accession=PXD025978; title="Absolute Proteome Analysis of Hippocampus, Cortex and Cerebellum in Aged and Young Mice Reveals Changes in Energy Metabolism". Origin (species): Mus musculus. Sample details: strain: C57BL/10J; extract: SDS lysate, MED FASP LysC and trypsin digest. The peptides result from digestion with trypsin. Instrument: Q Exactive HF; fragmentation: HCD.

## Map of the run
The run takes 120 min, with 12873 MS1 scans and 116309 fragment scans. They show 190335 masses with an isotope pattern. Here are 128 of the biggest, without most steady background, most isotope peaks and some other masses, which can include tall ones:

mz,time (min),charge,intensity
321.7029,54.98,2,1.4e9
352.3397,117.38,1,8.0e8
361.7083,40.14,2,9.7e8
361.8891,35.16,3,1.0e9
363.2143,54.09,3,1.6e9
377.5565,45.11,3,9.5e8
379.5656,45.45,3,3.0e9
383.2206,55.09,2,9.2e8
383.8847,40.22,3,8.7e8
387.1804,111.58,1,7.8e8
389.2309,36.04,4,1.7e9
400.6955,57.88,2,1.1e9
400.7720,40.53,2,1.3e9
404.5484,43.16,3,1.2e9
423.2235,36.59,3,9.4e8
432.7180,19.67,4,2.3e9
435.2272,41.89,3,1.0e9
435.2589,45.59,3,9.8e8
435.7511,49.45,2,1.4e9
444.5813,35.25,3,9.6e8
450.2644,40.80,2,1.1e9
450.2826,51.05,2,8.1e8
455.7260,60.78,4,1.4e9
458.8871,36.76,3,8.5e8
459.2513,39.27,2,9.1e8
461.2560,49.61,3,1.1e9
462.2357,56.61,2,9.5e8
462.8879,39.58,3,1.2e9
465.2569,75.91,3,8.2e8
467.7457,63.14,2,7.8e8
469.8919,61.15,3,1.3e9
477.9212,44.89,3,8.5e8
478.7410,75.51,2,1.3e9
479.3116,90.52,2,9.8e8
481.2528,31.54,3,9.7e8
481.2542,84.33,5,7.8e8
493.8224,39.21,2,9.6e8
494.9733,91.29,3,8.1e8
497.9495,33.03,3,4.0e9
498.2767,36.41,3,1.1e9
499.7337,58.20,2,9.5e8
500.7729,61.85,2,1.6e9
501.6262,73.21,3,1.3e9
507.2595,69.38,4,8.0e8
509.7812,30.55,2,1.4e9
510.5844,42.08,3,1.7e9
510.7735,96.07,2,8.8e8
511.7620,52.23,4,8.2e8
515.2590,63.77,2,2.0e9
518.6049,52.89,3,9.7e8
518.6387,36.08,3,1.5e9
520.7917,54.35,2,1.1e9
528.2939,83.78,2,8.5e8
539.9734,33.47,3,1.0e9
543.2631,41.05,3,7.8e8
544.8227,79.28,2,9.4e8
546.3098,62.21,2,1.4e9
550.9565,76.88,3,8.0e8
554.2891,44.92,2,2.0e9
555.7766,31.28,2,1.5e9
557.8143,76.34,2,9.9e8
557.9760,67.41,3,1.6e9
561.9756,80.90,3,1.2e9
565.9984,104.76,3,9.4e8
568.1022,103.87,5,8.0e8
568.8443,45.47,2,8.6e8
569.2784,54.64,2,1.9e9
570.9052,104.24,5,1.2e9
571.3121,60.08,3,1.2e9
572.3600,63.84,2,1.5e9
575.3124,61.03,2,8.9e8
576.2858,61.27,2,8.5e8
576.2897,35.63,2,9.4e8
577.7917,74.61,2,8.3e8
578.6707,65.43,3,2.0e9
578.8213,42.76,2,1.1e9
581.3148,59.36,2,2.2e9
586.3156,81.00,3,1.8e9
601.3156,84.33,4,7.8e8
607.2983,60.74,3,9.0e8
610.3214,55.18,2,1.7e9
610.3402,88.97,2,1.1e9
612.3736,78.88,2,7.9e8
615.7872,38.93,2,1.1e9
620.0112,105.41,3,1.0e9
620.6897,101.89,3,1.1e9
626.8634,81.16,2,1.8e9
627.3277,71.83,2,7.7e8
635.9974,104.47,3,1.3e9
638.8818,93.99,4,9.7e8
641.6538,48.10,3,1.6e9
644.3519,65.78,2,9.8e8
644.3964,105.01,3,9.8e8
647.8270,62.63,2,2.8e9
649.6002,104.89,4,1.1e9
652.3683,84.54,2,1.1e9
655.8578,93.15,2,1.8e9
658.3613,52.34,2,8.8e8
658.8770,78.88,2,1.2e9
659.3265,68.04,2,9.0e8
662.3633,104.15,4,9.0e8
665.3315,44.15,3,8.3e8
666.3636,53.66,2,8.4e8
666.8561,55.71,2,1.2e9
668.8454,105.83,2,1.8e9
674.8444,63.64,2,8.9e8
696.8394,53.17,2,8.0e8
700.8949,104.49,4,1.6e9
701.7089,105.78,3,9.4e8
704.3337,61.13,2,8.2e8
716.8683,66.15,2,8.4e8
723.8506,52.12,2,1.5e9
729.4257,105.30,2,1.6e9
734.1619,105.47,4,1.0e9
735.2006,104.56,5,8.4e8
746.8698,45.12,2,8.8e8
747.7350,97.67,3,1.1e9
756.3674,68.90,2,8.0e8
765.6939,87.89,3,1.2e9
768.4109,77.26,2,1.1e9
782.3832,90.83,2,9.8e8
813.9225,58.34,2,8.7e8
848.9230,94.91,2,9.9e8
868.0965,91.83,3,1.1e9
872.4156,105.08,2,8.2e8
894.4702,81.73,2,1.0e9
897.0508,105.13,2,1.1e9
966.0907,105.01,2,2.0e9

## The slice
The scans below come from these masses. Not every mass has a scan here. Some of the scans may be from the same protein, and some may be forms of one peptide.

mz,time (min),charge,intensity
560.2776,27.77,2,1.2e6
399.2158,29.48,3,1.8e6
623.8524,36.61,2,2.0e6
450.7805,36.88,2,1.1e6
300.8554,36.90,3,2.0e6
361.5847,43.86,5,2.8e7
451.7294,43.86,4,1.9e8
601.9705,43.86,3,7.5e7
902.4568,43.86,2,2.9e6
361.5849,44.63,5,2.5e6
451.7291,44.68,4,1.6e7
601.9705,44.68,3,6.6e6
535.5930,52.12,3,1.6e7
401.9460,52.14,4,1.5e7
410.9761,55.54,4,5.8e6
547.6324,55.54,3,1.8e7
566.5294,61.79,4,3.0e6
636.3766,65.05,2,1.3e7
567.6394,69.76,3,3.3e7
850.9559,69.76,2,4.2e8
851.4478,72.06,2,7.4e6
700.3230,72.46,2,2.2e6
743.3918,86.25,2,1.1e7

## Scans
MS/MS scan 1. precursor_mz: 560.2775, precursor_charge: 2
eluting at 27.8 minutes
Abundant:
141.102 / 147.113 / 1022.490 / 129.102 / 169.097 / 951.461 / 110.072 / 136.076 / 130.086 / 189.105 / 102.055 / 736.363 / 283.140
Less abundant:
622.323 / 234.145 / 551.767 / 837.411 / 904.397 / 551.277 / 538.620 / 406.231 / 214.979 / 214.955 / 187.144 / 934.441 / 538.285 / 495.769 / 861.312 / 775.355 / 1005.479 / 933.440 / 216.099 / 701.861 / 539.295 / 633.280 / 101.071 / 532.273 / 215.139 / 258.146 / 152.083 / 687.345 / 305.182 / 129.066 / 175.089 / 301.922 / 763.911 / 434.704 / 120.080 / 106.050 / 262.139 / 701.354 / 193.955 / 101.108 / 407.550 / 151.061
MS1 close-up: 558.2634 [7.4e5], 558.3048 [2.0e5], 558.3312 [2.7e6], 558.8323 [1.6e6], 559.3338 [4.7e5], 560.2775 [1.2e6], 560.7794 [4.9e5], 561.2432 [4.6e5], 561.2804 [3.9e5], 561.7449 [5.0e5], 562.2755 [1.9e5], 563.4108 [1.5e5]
Interpreted peaks: 147.113 (y1), 234.145 (y2), 305.182 (y3), 406.231 (y4), 622.323 (y6), 736.363 (y7), 837.411 (y8), 951.461 (y9), 1022.490 (y10), 169.097 (b2), 283.140 (b3), 129.102 (y1-H2O), 130.086 (y1-NH3), 933.440 (y9-H2O), 141.102 (a2), 551.277 (prec-H2O^2+), 551.767 (prec-NH3^2+), 187.144 (int LT-CO), 215.139 (int LT), 216.099 (int NT), 101.108 (imm K)
Proposed peptide: PANTNCLTASK (near certain, 99%)

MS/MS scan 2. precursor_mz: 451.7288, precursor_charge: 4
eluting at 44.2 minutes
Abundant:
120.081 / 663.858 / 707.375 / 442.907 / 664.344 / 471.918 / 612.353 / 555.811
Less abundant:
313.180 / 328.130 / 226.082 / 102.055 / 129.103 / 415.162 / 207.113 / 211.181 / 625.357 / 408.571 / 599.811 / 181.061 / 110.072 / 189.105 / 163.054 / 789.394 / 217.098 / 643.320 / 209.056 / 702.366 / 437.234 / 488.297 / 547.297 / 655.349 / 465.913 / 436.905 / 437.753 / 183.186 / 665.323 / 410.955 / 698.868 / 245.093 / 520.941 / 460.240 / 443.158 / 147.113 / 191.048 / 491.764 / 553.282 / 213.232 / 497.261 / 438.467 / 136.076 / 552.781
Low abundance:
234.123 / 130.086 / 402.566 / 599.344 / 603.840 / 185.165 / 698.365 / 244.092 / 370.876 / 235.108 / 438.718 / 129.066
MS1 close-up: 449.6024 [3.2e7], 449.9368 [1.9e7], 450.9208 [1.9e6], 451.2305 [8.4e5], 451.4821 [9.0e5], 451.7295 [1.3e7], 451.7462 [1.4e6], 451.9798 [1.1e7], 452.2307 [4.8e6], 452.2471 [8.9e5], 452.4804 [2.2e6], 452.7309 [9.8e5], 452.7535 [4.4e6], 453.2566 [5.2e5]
Interpreted peaks: 147.113 (y1), 488.297 (y4), 625.357 (y5), 313.180 (y5^2+), 555.811 (y9^2+), 370.876 (y9^3+), 612.353 (y10^2+), 408.571 (y10^3+), 663.858 (y11^2+), 442.907 (y11^3+), 707.375 (y12^2+), 471.918 (y12^3+), 520.941 (y13^3+), 244.092 (b2), 129.103 (y1-H2O), 130.086 (y1-NH3), 547.297 (y9-NH3^2+), 603.840 (y10-NH3^2+), 655.349 (y11-NH3^2+), 698.365 (y12-H2O^2+), 698.868 (y12-NH3^2+), 226.082 (b2-H2O), 102.055 (a1), 163.054 (int SC-CO), 191.048 (int SC), 207.113 (int FS-CO), 217.098 (int FS-H2O), 235.108 (int FS), 110.072 (imm H), 120.081 (imm F)
Proposed peptide: ENFSCLTRLDHNRAK (near certain, 99%)

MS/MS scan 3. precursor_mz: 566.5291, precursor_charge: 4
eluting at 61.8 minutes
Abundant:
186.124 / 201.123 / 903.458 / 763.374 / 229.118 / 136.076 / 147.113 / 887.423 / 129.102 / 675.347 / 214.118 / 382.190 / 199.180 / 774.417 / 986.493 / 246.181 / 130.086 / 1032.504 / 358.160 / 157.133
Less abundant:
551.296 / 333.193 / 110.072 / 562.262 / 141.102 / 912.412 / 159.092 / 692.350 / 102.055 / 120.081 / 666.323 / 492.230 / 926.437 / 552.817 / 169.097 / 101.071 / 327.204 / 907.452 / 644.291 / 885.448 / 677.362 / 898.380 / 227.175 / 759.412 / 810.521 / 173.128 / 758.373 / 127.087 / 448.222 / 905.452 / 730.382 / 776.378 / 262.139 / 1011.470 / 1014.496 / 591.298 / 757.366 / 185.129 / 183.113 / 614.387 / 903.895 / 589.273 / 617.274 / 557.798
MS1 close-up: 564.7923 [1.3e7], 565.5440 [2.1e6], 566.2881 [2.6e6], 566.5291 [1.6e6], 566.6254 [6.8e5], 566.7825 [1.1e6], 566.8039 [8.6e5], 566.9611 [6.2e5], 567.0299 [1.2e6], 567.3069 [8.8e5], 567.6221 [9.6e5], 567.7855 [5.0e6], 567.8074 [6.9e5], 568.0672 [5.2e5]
Interpreted peaks: 147.113 (y1), 551.296 (y5), 666.323 (y6), 763.374 (y7), 382.190 (y7^2+), 926.437 (y8), 912.412 (y16^2+), 214.118 (b2), 327.204 (b3), 129.102 (y1-H2O), 130.086 (y1-NH3), 201.123 (y2-NH3), 903.895 (y16-NH3^2+), 186.124 (a2), 199.180 (int II-CO), 227.175 (int II), 101.071 (imm Q), 110.072 (imm H), 136.076 (imm Y), 159.092 (imm W)
Proposed peptide: NVIIWGNHSSTQYPDVN[-17.0265]HAK (long shot, 30%) / something unlisted (likely, 70%)

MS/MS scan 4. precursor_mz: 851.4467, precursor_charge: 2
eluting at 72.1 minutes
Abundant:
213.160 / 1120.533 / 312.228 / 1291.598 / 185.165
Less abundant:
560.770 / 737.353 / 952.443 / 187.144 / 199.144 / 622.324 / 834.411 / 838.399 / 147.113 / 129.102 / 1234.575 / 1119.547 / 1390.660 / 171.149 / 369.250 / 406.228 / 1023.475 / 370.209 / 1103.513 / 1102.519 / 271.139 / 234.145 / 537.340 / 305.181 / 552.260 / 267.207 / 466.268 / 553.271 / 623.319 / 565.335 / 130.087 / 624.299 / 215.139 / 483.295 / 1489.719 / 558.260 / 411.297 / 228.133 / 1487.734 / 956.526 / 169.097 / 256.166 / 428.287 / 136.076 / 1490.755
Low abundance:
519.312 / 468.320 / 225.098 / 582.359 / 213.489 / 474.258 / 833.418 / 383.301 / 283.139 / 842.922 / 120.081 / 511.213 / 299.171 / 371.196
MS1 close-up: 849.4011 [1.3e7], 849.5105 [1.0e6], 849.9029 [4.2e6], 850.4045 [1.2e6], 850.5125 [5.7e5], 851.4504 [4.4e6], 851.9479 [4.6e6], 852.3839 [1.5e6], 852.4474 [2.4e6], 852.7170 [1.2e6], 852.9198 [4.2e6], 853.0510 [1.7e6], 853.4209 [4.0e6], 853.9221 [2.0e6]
Compared with scan 1, this peptide measures about 582.34 Da heavier. Recurring here: that scan's y1, y2, y3, y4 and y6.
Interpreted peaks: 147.113 (y1), 234.145 (y2), 305.181 (y3), 406.228 (y4), 519.312 (y5), 622.324 (y6), 737.353 (y7), 838.399 (y8), 952.443 (y9), 1023.475 (y10), 1120.533 (y11), 560.770 (y11^2+), 1234.575 (y12), 1291.598 (y13), 1390.660 (y14), 1489.719 (y15), 213.160 (b2), 312.228 (b3), 411.297 (b4), 468.320 (b5), 582.359 (b6), 129.102 (y1-H2O), 130.087 (y1-NH3), 1102.519 (y11-H2O), 1103.513 (y11-NH3), 552.260 (y11-NH3^2+), 565.335 (b6-NH3), 185.165 (a2), 383.301 (a4), 169.097 (int PA), 171.149 (int VV-CO), 187.144 (int LT-CO), 199.144 (int VV), 215.139 (int LT), 256.166 (int VVG), 271.139 (int VGN), 283.139 (int NPA), 369.250 (int IVVG), 370.209 (int VVGN)
Proposed peptide: VIVVGNPANTN[+0.9840]CLTASK (near certain, 99%)

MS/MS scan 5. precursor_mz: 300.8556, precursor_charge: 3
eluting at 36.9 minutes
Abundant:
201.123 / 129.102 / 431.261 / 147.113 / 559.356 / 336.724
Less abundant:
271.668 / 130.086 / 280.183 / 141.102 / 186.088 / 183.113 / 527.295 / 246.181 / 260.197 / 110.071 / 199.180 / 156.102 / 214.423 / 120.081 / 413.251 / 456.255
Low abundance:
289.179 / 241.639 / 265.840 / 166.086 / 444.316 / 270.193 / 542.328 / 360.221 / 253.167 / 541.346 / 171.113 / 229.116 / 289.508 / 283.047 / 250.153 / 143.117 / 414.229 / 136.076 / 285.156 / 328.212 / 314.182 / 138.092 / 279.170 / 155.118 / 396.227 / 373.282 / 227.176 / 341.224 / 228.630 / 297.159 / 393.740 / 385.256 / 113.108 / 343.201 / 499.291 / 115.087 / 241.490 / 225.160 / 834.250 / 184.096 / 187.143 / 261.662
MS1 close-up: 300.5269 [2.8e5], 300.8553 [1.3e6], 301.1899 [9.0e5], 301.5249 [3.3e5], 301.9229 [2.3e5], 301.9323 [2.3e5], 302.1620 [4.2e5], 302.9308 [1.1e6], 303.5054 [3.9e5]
Interpreted peaks: 147.113 (y1), 246.181 (y2), 360.221 (y3), 431.261 (y4), 559.356 (y5), 280.183 (y5^2+), 336.724 (y6^2+), 229.116 (b2), 129.102 (y1-H2O), 130.086 (y1-NH3), 343.201 (y3-NH3), 413.251 (y4-H2O), 542.328 (y5-NH3), 271.668 (y5-NH3^2+), 328.212 (y6-NH3^2+), 201.123 (a2), 186.088 (int AN), 199.180 (int LL-CO), 227.176 (int LL), 285.156 (int ANV), 314.182 (int KAN)
Proposed peptide: DLLKANVK (near certain, 99%)

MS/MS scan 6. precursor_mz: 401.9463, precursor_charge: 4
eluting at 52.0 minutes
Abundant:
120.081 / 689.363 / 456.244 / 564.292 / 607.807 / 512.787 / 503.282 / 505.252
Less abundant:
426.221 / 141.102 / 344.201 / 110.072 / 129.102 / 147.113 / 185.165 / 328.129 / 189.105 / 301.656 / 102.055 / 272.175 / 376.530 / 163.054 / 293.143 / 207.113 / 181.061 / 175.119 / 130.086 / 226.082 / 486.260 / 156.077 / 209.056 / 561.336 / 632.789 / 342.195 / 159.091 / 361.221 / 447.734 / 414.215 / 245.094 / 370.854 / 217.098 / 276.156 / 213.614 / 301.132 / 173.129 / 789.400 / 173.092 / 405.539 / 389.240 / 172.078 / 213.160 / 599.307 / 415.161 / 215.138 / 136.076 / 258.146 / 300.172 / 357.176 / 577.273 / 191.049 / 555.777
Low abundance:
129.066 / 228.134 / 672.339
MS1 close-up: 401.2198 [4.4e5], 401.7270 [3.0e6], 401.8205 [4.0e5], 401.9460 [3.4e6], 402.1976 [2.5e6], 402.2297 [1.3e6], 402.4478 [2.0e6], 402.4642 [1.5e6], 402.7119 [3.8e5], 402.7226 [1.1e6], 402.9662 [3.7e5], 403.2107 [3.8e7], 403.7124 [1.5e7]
Compared with scan 2, this peptide measures about 199.13 Da lighter. Shifted by that mass, divided by the ion's charge: that scan's y5 to 426.221 (y3 here), y5^2+ to 213.614 (y3^2+ here), y9^2+ to 456.244 (y7^2+ here), y10^2+ to 512.787 (y8^2+ here), y10^3+ to 342.195 (y8^3+ here).
Interpreted peaks: 175.119 (y1), 426.221 (y3), 213.614 (y3^2+), 456.244 (y7^2+), 512.787 (y8^2+), 342.195 (y8^3+), 564.292 (y9^2+), 376.530 (y9^3+), 607.807 (y10^2+), 405.539 (y10^3+), 447.734 (y7-NH3^2+), 555.777 (y9-NH3^2+), 672.339 (y11-H2O^2+), 226.082 (b2-H2O), 102.055 (a1), 163.054 (int SC-CO), 191.049 (int SC), 215.138 (int LT), 110.072 (imm H), 120.081 (imm F)
Proposed peptide: ENFSCLTRLDHNR (near certain, 99%)

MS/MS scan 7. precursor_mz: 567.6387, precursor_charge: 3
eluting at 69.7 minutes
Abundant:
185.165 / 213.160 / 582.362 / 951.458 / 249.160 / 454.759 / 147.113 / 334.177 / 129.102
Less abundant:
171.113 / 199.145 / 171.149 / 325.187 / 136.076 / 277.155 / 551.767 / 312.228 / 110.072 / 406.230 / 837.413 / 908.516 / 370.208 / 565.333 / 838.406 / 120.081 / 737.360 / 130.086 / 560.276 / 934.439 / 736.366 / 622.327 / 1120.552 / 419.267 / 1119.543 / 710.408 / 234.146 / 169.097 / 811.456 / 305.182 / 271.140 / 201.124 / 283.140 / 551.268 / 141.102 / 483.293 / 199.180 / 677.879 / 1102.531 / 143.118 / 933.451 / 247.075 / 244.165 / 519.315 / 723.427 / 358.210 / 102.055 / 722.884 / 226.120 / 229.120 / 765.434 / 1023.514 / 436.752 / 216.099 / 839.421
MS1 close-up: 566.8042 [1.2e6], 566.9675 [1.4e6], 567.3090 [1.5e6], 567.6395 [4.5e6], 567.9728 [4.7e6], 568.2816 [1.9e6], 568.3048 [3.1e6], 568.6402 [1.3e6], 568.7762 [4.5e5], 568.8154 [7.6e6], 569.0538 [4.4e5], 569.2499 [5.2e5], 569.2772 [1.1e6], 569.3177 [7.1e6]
Relative to scan 4, this peptide measures about 0.98 Da lighter. Shared peaks include that scan's b3, b6, y1, y2, y3, y4, y5 and y6. Shifted by that mass, divided by the ion's charge: scan 4's y7 to 736.366, y8 to 837.413, y9 to 951.458, y11 to 1119.543, y11^2+ to 560.276.
Interpreted peaks: 147.113 (y1), 234.146 (y2), 305.182 (y3), 406.230 (y4), 519.315 (y5), 622.327 (y6), 736.366 (y7), 837.413 (y8), 951.458 (y9), 1119.543 (y11), 560.276 (y11^2+), 213.160 (b2), 312.228 (b3), 582.362 (b6), 129.102 (y1-H2O), 130.086 (y1-NH3), 933.451 (y9-H2O), 934.439 (y9-NH3), 551.268 (y11-H2O^2+), 551.767 (y11-NH3^2+), 565.333 (b6-NH3), 185.165 (a2), 141.102 (int PA-CO), 169.097 (int PA), 171.149 (int VV-CO), 199.145 (int VV), 216.099 (int NT), 271.140 (int VGN), 283.140 (int NPA), 370.208 (int VVGN), 1120.552 (y11 isotope)
Proposed peptide: VIVVGNPANTNCLTASK (near certain, 99%)

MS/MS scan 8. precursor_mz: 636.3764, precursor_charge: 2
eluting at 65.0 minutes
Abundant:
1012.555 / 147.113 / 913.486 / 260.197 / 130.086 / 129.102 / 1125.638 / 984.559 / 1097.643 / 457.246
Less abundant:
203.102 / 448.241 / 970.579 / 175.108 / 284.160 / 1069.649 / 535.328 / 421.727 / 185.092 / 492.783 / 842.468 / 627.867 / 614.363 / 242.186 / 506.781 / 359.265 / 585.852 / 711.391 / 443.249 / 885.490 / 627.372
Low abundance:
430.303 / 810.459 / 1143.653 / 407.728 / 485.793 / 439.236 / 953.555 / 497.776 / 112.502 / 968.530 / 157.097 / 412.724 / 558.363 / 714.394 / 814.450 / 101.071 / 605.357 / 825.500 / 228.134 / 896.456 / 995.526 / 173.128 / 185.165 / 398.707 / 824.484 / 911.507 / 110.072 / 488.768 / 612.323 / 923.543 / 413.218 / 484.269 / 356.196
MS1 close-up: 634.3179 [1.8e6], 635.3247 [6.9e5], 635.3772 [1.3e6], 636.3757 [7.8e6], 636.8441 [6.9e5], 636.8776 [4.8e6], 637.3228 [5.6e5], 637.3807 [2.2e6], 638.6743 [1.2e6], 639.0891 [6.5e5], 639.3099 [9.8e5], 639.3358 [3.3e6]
Interpreted peaks: 147.113 (y1), 260.197 (y2), 359.265 (y3), 430.303 (y4), 558.363 (y6), 970.579 (y9), 485.793 (y9^2+), 1069.649 (y10), 535.328 (y10^2+), 585.852 (y11^2+), 203.102 (b2), 714.394 (b6), 421.727 (b8^2+), 913.486 (b9), 457.246 (b9^2+), 1012.555 (b10), 506.781 (b10^2+), 1125.638 (b11), 129.102 (y1-H2O), 130.086 (y1-NH3), 242.186 (y2-H2O), 825.500 (y8-NH3), 953.555 (y9-NH3), 185.092 (b2-H2O), 284.160 (b3-H2O), 412.724 (b8-H2O^2+), 413.218 (b8-NH3^2+), 896.456 (b9-NH3), 448.241 (b9-H2O^2+), 995.526 (b10-NH3), 497.776 (b10-H2O^2+), 175.108 (a2), 885.490 (a9), 984.559 (a10), 1097.643 (a11), 627.372 (prec-H2O^2+), 627.867 (prec-NH3^2+), 228.134 (int VQ), 101.071 (imm Q)
Proposed peptide: TTVQQRGAAVIK (near certain, 99%)

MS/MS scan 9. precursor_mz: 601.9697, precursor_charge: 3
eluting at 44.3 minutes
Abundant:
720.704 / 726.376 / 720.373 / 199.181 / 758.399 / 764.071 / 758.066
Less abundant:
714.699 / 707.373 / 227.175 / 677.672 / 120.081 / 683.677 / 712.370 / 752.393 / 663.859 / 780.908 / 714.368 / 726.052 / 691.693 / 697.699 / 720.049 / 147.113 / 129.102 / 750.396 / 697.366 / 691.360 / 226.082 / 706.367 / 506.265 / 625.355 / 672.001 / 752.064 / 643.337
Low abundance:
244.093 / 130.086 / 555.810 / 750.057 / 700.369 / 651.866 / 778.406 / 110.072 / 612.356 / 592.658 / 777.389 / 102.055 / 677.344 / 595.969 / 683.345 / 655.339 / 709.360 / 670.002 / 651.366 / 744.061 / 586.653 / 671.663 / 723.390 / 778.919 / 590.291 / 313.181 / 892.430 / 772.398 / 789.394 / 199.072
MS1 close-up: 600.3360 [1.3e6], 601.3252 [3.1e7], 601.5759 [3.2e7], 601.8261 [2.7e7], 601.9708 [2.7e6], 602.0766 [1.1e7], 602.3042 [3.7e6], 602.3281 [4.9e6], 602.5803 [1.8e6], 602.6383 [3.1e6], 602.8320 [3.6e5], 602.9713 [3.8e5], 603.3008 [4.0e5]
The same neutral mass as scan 2, at another charge and at about the same time. Shared peaks include that scan's b2, y1, y5, y5^2+, y9^2+, y10^2+, y11^2+ and y12^2+.
Interpreted peaks: 147.113 (y1), 625.355 (y5), 313.181 (y5^2+), 555.810 (y9^2+), 612.356 (y10^2+), 663.859 (y11^2+), 707.373 (y12^2+), 780.908 (y13^2+), 244.093 (b2), 129.102 (y1-H2O), 130.086 (y1-NH3), 655.339 (y11-NH3^2+), 772.398 (y13-NH3^2+), 226.082 (b2-H2O), 102.055 (a1), 595.969 (prec-H2O^3+), 110.072 (imm H), 120.081 (imm F)
Proposed peptide: ENFSCLTRLDHNRAK (very likely, 90%)

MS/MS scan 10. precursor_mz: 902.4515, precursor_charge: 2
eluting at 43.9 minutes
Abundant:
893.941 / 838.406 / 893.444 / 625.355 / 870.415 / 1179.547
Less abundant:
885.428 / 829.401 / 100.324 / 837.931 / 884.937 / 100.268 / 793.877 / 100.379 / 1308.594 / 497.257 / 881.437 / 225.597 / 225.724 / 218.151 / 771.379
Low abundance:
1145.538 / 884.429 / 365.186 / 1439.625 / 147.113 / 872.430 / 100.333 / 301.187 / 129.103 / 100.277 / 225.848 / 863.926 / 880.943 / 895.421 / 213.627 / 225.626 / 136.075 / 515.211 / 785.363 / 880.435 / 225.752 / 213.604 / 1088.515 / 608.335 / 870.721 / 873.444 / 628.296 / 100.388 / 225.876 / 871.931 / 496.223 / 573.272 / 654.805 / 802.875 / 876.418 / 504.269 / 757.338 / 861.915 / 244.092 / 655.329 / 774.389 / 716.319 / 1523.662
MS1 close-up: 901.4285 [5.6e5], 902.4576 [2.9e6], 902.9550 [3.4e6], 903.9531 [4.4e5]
The same neutral mass as scan 9, in a different charge state and at about the same time. The peaks in common include that scan's b2, y1 and y5.
Interpreted peaks: 147.113 (y1), 218.151 (y2), 625.355 (y5), 837.931 (y14^2+), 244.092 (b2), 1179.547 (b10), 793.877 (b13^2+), 829.401 (b14^2+), 129.103 (y1-H2O), 608.335 (y5-NH3), 785.363 (b13-NH3^2+), 893.444 (prec-H2O^2+), 893.941 (prec-NH3^2+)
Proposed peptide: ENFSCLTRLDHNRAK (very likely, 90%)

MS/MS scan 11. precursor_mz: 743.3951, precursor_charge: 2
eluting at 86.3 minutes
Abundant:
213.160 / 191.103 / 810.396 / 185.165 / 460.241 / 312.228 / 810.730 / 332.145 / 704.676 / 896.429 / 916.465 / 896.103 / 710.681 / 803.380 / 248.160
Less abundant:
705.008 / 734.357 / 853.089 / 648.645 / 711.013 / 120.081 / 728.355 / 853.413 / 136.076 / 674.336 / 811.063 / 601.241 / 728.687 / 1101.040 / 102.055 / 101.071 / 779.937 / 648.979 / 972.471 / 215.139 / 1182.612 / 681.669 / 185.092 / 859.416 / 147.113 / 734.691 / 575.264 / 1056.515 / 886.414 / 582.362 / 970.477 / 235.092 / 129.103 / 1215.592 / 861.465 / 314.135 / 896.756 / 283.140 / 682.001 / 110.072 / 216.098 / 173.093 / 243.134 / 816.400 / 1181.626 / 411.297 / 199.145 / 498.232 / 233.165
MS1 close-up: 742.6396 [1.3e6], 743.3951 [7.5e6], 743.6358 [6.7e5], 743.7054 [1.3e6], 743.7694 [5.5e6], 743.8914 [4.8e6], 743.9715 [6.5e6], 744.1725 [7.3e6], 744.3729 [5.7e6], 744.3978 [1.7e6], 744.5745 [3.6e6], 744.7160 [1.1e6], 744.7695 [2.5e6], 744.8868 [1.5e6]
Compared with scan 7, this peptide measures about 215.12 Da lighter. Shared peaks include scan 7's b2, b3 and b6.
Interpreted peaks: 191.103 (y2), 213.160 (b2), 312.228 (b3), 411.297 (b4), 582.362 (b6), 173.093 (y2-H2O), 886.414 (y9-H2O), 185.165 (a2), 283.140 (int NPA), 498.232 (int PANTN), 601.241 (int PANTNC)
Proposed peptide: VIVVGNPANTNCLTA (very likely, 85%) / something unlisted (long shot, 15%)

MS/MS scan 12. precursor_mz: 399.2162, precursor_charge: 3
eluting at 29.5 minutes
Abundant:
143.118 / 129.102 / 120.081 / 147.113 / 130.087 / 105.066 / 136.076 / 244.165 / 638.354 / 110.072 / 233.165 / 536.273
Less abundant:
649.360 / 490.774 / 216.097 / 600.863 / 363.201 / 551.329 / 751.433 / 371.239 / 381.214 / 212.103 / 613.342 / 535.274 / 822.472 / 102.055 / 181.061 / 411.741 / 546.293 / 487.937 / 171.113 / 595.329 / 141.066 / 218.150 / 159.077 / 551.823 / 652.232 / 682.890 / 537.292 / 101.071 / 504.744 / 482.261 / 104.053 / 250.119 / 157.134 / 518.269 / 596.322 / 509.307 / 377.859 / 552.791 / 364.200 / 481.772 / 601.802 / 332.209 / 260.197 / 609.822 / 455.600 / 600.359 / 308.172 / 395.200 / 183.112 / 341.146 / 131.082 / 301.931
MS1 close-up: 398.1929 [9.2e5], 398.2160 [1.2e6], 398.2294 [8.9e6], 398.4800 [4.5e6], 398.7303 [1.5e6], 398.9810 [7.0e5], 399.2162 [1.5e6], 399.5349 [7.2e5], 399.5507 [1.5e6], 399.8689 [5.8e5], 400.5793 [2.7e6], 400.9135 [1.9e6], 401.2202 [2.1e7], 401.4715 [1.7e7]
Interpreted peaks: 147.113 (y1), 218.150 (y2), 381.214 (y3), 509.307 (y4), 638.354 (y5), 751.433 (y6), 822.472 (y7), 411.741 (y7^2+), 490.774 (y9^2+), 216.097 (b2), 129.102 (y1-H2O), 130.087 (y1-NH3), 363.201 (y3-H2O), 481.772 (y9-H2O^2+), 482.261 (y9-NH3^2+), 546.293 (y10-NH3^2+), 101.071 (imm Q), 102.055 (imm E), 136.076 (imm Y)
Proposed peptide: SQGTALEKYAK (near certain, 99%)

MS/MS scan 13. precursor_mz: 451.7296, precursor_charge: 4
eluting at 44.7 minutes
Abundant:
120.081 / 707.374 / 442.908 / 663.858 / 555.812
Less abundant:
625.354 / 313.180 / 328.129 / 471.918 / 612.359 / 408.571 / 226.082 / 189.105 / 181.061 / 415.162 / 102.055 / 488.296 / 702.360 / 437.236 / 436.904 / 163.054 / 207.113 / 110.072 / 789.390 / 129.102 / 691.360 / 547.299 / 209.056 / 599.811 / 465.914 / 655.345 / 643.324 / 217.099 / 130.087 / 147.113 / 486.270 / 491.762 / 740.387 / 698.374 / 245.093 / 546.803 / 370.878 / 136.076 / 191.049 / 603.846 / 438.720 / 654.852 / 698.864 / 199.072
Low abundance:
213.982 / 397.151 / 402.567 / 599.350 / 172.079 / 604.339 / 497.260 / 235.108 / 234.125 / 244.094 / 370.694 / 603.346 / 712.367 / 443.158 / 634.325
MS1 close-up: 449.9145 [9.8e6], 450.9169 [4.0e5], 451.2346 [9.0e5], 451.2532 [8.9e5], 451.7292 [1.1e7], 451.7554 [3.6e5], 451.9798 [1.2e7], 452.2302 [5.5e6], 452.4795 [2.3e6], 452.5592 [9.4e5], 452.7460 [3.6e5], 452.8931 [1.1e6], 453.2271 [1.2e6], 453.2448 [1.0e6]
Same neutral mass as scan 10, in a different charge state. Shared peaks include that scan's b2, y1 and y5.
Interpreted peaks: 147.113 (y1), 488.296 (y4), 625.354 (y5), 313.180 (y5^2+), 740.387 (y6), 370.694 (y6^2+), 555.812 (y9^2+), 370.878 (y9^3+), 612.359 (y10^2+), 408.571 (y10^3+), 663.858 (y11^2+), 442.908 (y11^3+), 707.374 (y12^2+), 471.918 (y12^3+), 244.094 (b2), 129.102 (y1-H2O), 130.087 (y1-NH3), 546.803 (y9-H2O^2+), 547.299 (y9-NH3^2+), 603.346 (y10-H2O^2+), 603.846 (y10-NH3^2+), 654.852 (y11-H2O^2+), 655.345 (y11-NH3^2+), 698.374 (y12-H2O^2+), 698.864 (y12-NH3^2+), 226.082 (b2-H2O), 102.055 (a1), 163.054 (int SC-CO), 189.105 (int CL-CO), 191.049 (int SC), 207.113 (int FS-CO), 217.099 (int CL), 235.108 (int FS), 486.270 (int TRLD), 110.072 (imm H), 120.081 (imm F)
Proposed peptide: ENFSCLTRLDHNRAK (near certain, 99%)

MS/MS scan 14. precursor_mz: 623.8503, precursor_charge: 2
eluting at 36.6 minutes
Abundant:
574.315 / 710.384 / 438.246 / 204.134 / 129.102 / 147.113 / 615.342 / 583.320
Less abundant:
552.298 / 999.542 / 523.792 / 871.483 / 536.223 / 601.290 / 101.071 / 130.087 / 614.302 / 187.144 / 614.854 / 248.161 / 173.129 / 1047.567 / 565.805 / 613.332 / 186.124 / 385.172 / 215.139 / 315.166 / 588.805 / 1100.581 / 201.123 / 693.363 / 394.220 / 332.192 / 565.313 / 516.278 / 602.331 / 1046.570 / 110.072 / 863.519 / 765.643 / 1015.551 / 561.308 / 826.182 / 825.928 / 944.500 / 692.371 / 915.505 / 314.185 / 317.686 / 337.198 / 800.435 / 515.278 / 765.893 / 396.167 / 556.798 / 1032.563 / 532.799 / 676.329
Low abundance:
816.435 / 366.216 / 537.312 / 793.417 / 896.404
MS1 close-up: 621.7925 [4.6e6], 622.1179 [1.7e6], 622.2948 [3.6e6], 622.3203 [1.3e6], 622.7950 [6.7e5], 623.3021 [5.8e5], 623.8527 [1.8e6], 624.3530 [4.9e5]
Interpreted peaks: 147.113 (y1), 248.161 (y2), 1032.563 (y10), 215.139 (b2), 871.483 (b9), 999.542 (b10), 1100.581 (b11), 129.102 (y1-H2O), 130.087 (y1-NH3), 187.144 (a2), 615.342 (prec-NH3^2+), 101.071 (imm Q)
Proposed peptide: TLLARACAAQTK (very likely, 90%)

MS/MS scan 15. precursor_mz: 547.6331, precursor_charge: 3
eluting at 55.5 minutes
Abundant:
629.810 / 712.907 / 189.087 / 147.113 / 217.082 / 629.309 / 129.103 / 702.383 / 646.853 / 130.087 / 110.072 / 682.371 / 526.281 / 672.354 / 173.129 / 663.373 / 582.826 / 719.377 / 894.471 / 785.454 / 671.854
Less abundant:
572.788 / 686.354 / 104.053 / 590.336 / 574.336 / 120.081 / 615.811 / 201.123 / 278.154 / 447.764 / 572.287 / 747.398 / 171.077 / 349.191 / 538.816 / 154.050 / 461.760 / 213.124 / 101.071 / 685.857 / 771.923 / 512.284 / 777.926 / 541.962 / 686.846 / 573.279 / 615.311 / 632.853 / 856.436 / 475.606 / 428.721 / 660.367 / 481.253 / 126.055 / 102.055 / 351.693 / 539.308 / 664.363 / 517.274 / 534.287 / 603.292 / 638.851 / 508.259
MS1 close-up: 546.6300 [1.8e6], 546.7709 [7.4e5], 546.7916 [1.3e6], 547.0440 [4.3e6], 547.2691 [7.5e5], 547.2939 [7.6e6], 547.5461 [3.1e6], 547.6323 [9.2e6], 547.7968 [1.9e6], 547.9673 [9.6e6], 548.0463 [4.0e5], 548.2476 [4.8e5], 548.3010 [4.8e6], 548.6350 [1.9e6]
Interpreted peaks: 147.113 (y1), 278.154 (y2), 349.191 (y3), 590.336 (y5), 719.377 (y6), 856.436 (y7), 428.721 (y7^2+), 663.373 (y11^2+), 712.907 (y12^2+), 475.606 (y12^3+), 217.082 (b2), 785.454 (b7), 461.760 (b8^2+), 526.281 (b9^2+), 582.826 (b10^2+), 646.853 (b11^2+), 682.371 (b12^2+), 129.103 (y1-H2O), 130.087 (y1-NH3), 517.274 (b9-H2O^2+), 189.087 (a2), 173.129 (int VT-CO), 201.123 (int VT), 101.071 (imm Q), 102.055 (imm E), 104.053 (imm M), 110.072 (imm H)
Proposed peptide: SEVLRVTHELQAMK (near certain, 99%)

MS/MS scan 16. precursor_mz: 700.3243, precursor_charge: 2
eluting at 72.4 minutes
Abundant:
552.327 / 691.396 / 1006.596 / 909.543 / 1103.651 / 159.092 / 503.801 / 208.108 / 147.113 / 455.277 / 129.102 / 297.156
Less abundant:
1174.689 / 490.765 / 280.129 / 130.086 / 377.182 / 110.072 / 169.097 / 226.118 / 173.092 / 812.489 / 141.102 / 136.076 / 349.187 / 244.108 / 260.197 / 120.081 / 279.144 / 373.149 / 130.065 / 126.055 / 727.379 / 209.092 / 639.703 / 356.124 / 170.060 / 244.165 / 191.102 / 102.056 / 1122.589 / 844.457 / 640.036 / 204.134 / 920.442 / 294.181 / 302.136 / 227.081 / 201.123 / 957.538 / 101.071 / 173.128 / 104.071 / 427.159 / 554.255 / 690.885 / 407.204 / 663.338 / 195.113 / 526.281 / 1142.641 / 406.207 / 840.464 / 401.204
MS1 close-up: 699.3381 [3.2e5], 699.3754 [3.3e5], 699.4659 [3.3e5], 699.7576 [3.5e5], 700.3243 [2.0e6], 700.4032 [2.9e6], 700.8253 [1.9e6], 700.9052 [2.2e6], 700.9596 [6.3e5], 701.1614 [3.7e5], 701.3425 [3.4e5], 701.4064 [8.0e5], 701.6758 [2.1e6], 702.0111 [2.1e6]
Interpreted peaks: none
Proposed peptide: unknown
Some peaks fit a peptide that may have been co-isolated: QPAPPPPLEAAALK, charge 2, m/z 700.41; its peaks: 147.113 (y1), 226.118 (b2), 260.197 (y2), 297.156 (b3), 812.489 (y8), 909.543 (y9), 1006.596 (y10), 1103.651 (y11), 1174.689 (y12)

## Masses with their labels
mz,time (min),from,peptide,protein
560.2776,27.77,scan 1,PANTNCLTASK,Mdh1
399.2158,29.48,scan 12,SQGTALEKYAK,Mdh1
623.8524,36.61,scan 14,TLLARACAAQTK,Psmc3
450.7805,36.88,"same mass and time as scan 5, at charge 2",DLLKANVK,Mdh1
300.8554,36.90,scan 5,DLLKANVK,Mdh1
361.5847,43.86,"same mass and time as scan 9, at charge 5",ENFSCLTRLDHNRAK,Mdh1
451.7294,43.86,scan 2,ENFSCLTRLDHNRAK,Mdh1
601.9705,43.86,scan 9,ENFSCLTRLDHNRAK,Mdh1
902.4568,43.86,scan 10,ENFSCLTRLDHNRAK,Mdh1
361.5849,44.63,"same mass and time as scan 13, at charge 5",ENFSCLTRLDHNRAK,Mdh1
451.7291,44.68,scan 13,ENFSCLTRLDHNRAK,Mdh1
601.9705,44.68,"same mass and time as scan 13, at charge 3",ENFSCLTRLDHNRAK,Mdh1
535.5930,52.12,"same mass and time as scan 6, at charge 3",ENFSCLTRLDHNR,Mdh1
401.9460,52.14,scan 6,ENFSCLTRLDHNR,Mdh1
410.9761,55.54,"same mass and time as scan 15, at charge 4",SEVLRVTHELQAMK,Psmc3
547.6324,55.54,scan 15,SEVLRVTHELQAMK,Psmc3
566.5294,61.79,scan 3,NVIIWGNHSSTQYPDVN[-17.0265]HAK (only a guess),"Mdh1, if the peptide is right"
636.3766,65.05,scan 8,TTVQQRGAAVIK,Mdh1
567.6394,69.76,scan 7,VIVVGNPANTNCLTASK,Mdh1
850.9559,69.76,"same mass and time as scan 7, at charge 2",VIVVGNPANTNCLTASK,Mdh1
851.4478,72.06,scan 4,VIVVGNPANTN[+0.9840]CLTASK,Mdh1
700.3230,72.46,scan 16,unknown,-
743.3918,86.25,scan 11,VIVVGNPANTNCLTA,Mdh1

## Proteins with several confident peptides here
- Scans 1, 2, 4, 5, 6, 7, 8, 9, 10, 11, 12 and 13: 8 peptides of Malate dehydrogenase, cytoplasmic (Mdh1, P14152). These scans cover residues 100-107, 111-121, 126-142, 150-164 and 225-236 of its 334 residues. Scan 3 may belong here too.
- Scans 14 and 15: 2 peptides of 26S proteasome regulatory subunit 6A (Psmc3, O88685). These scans cover residues 60-73 and 237-248 of its 442 residues.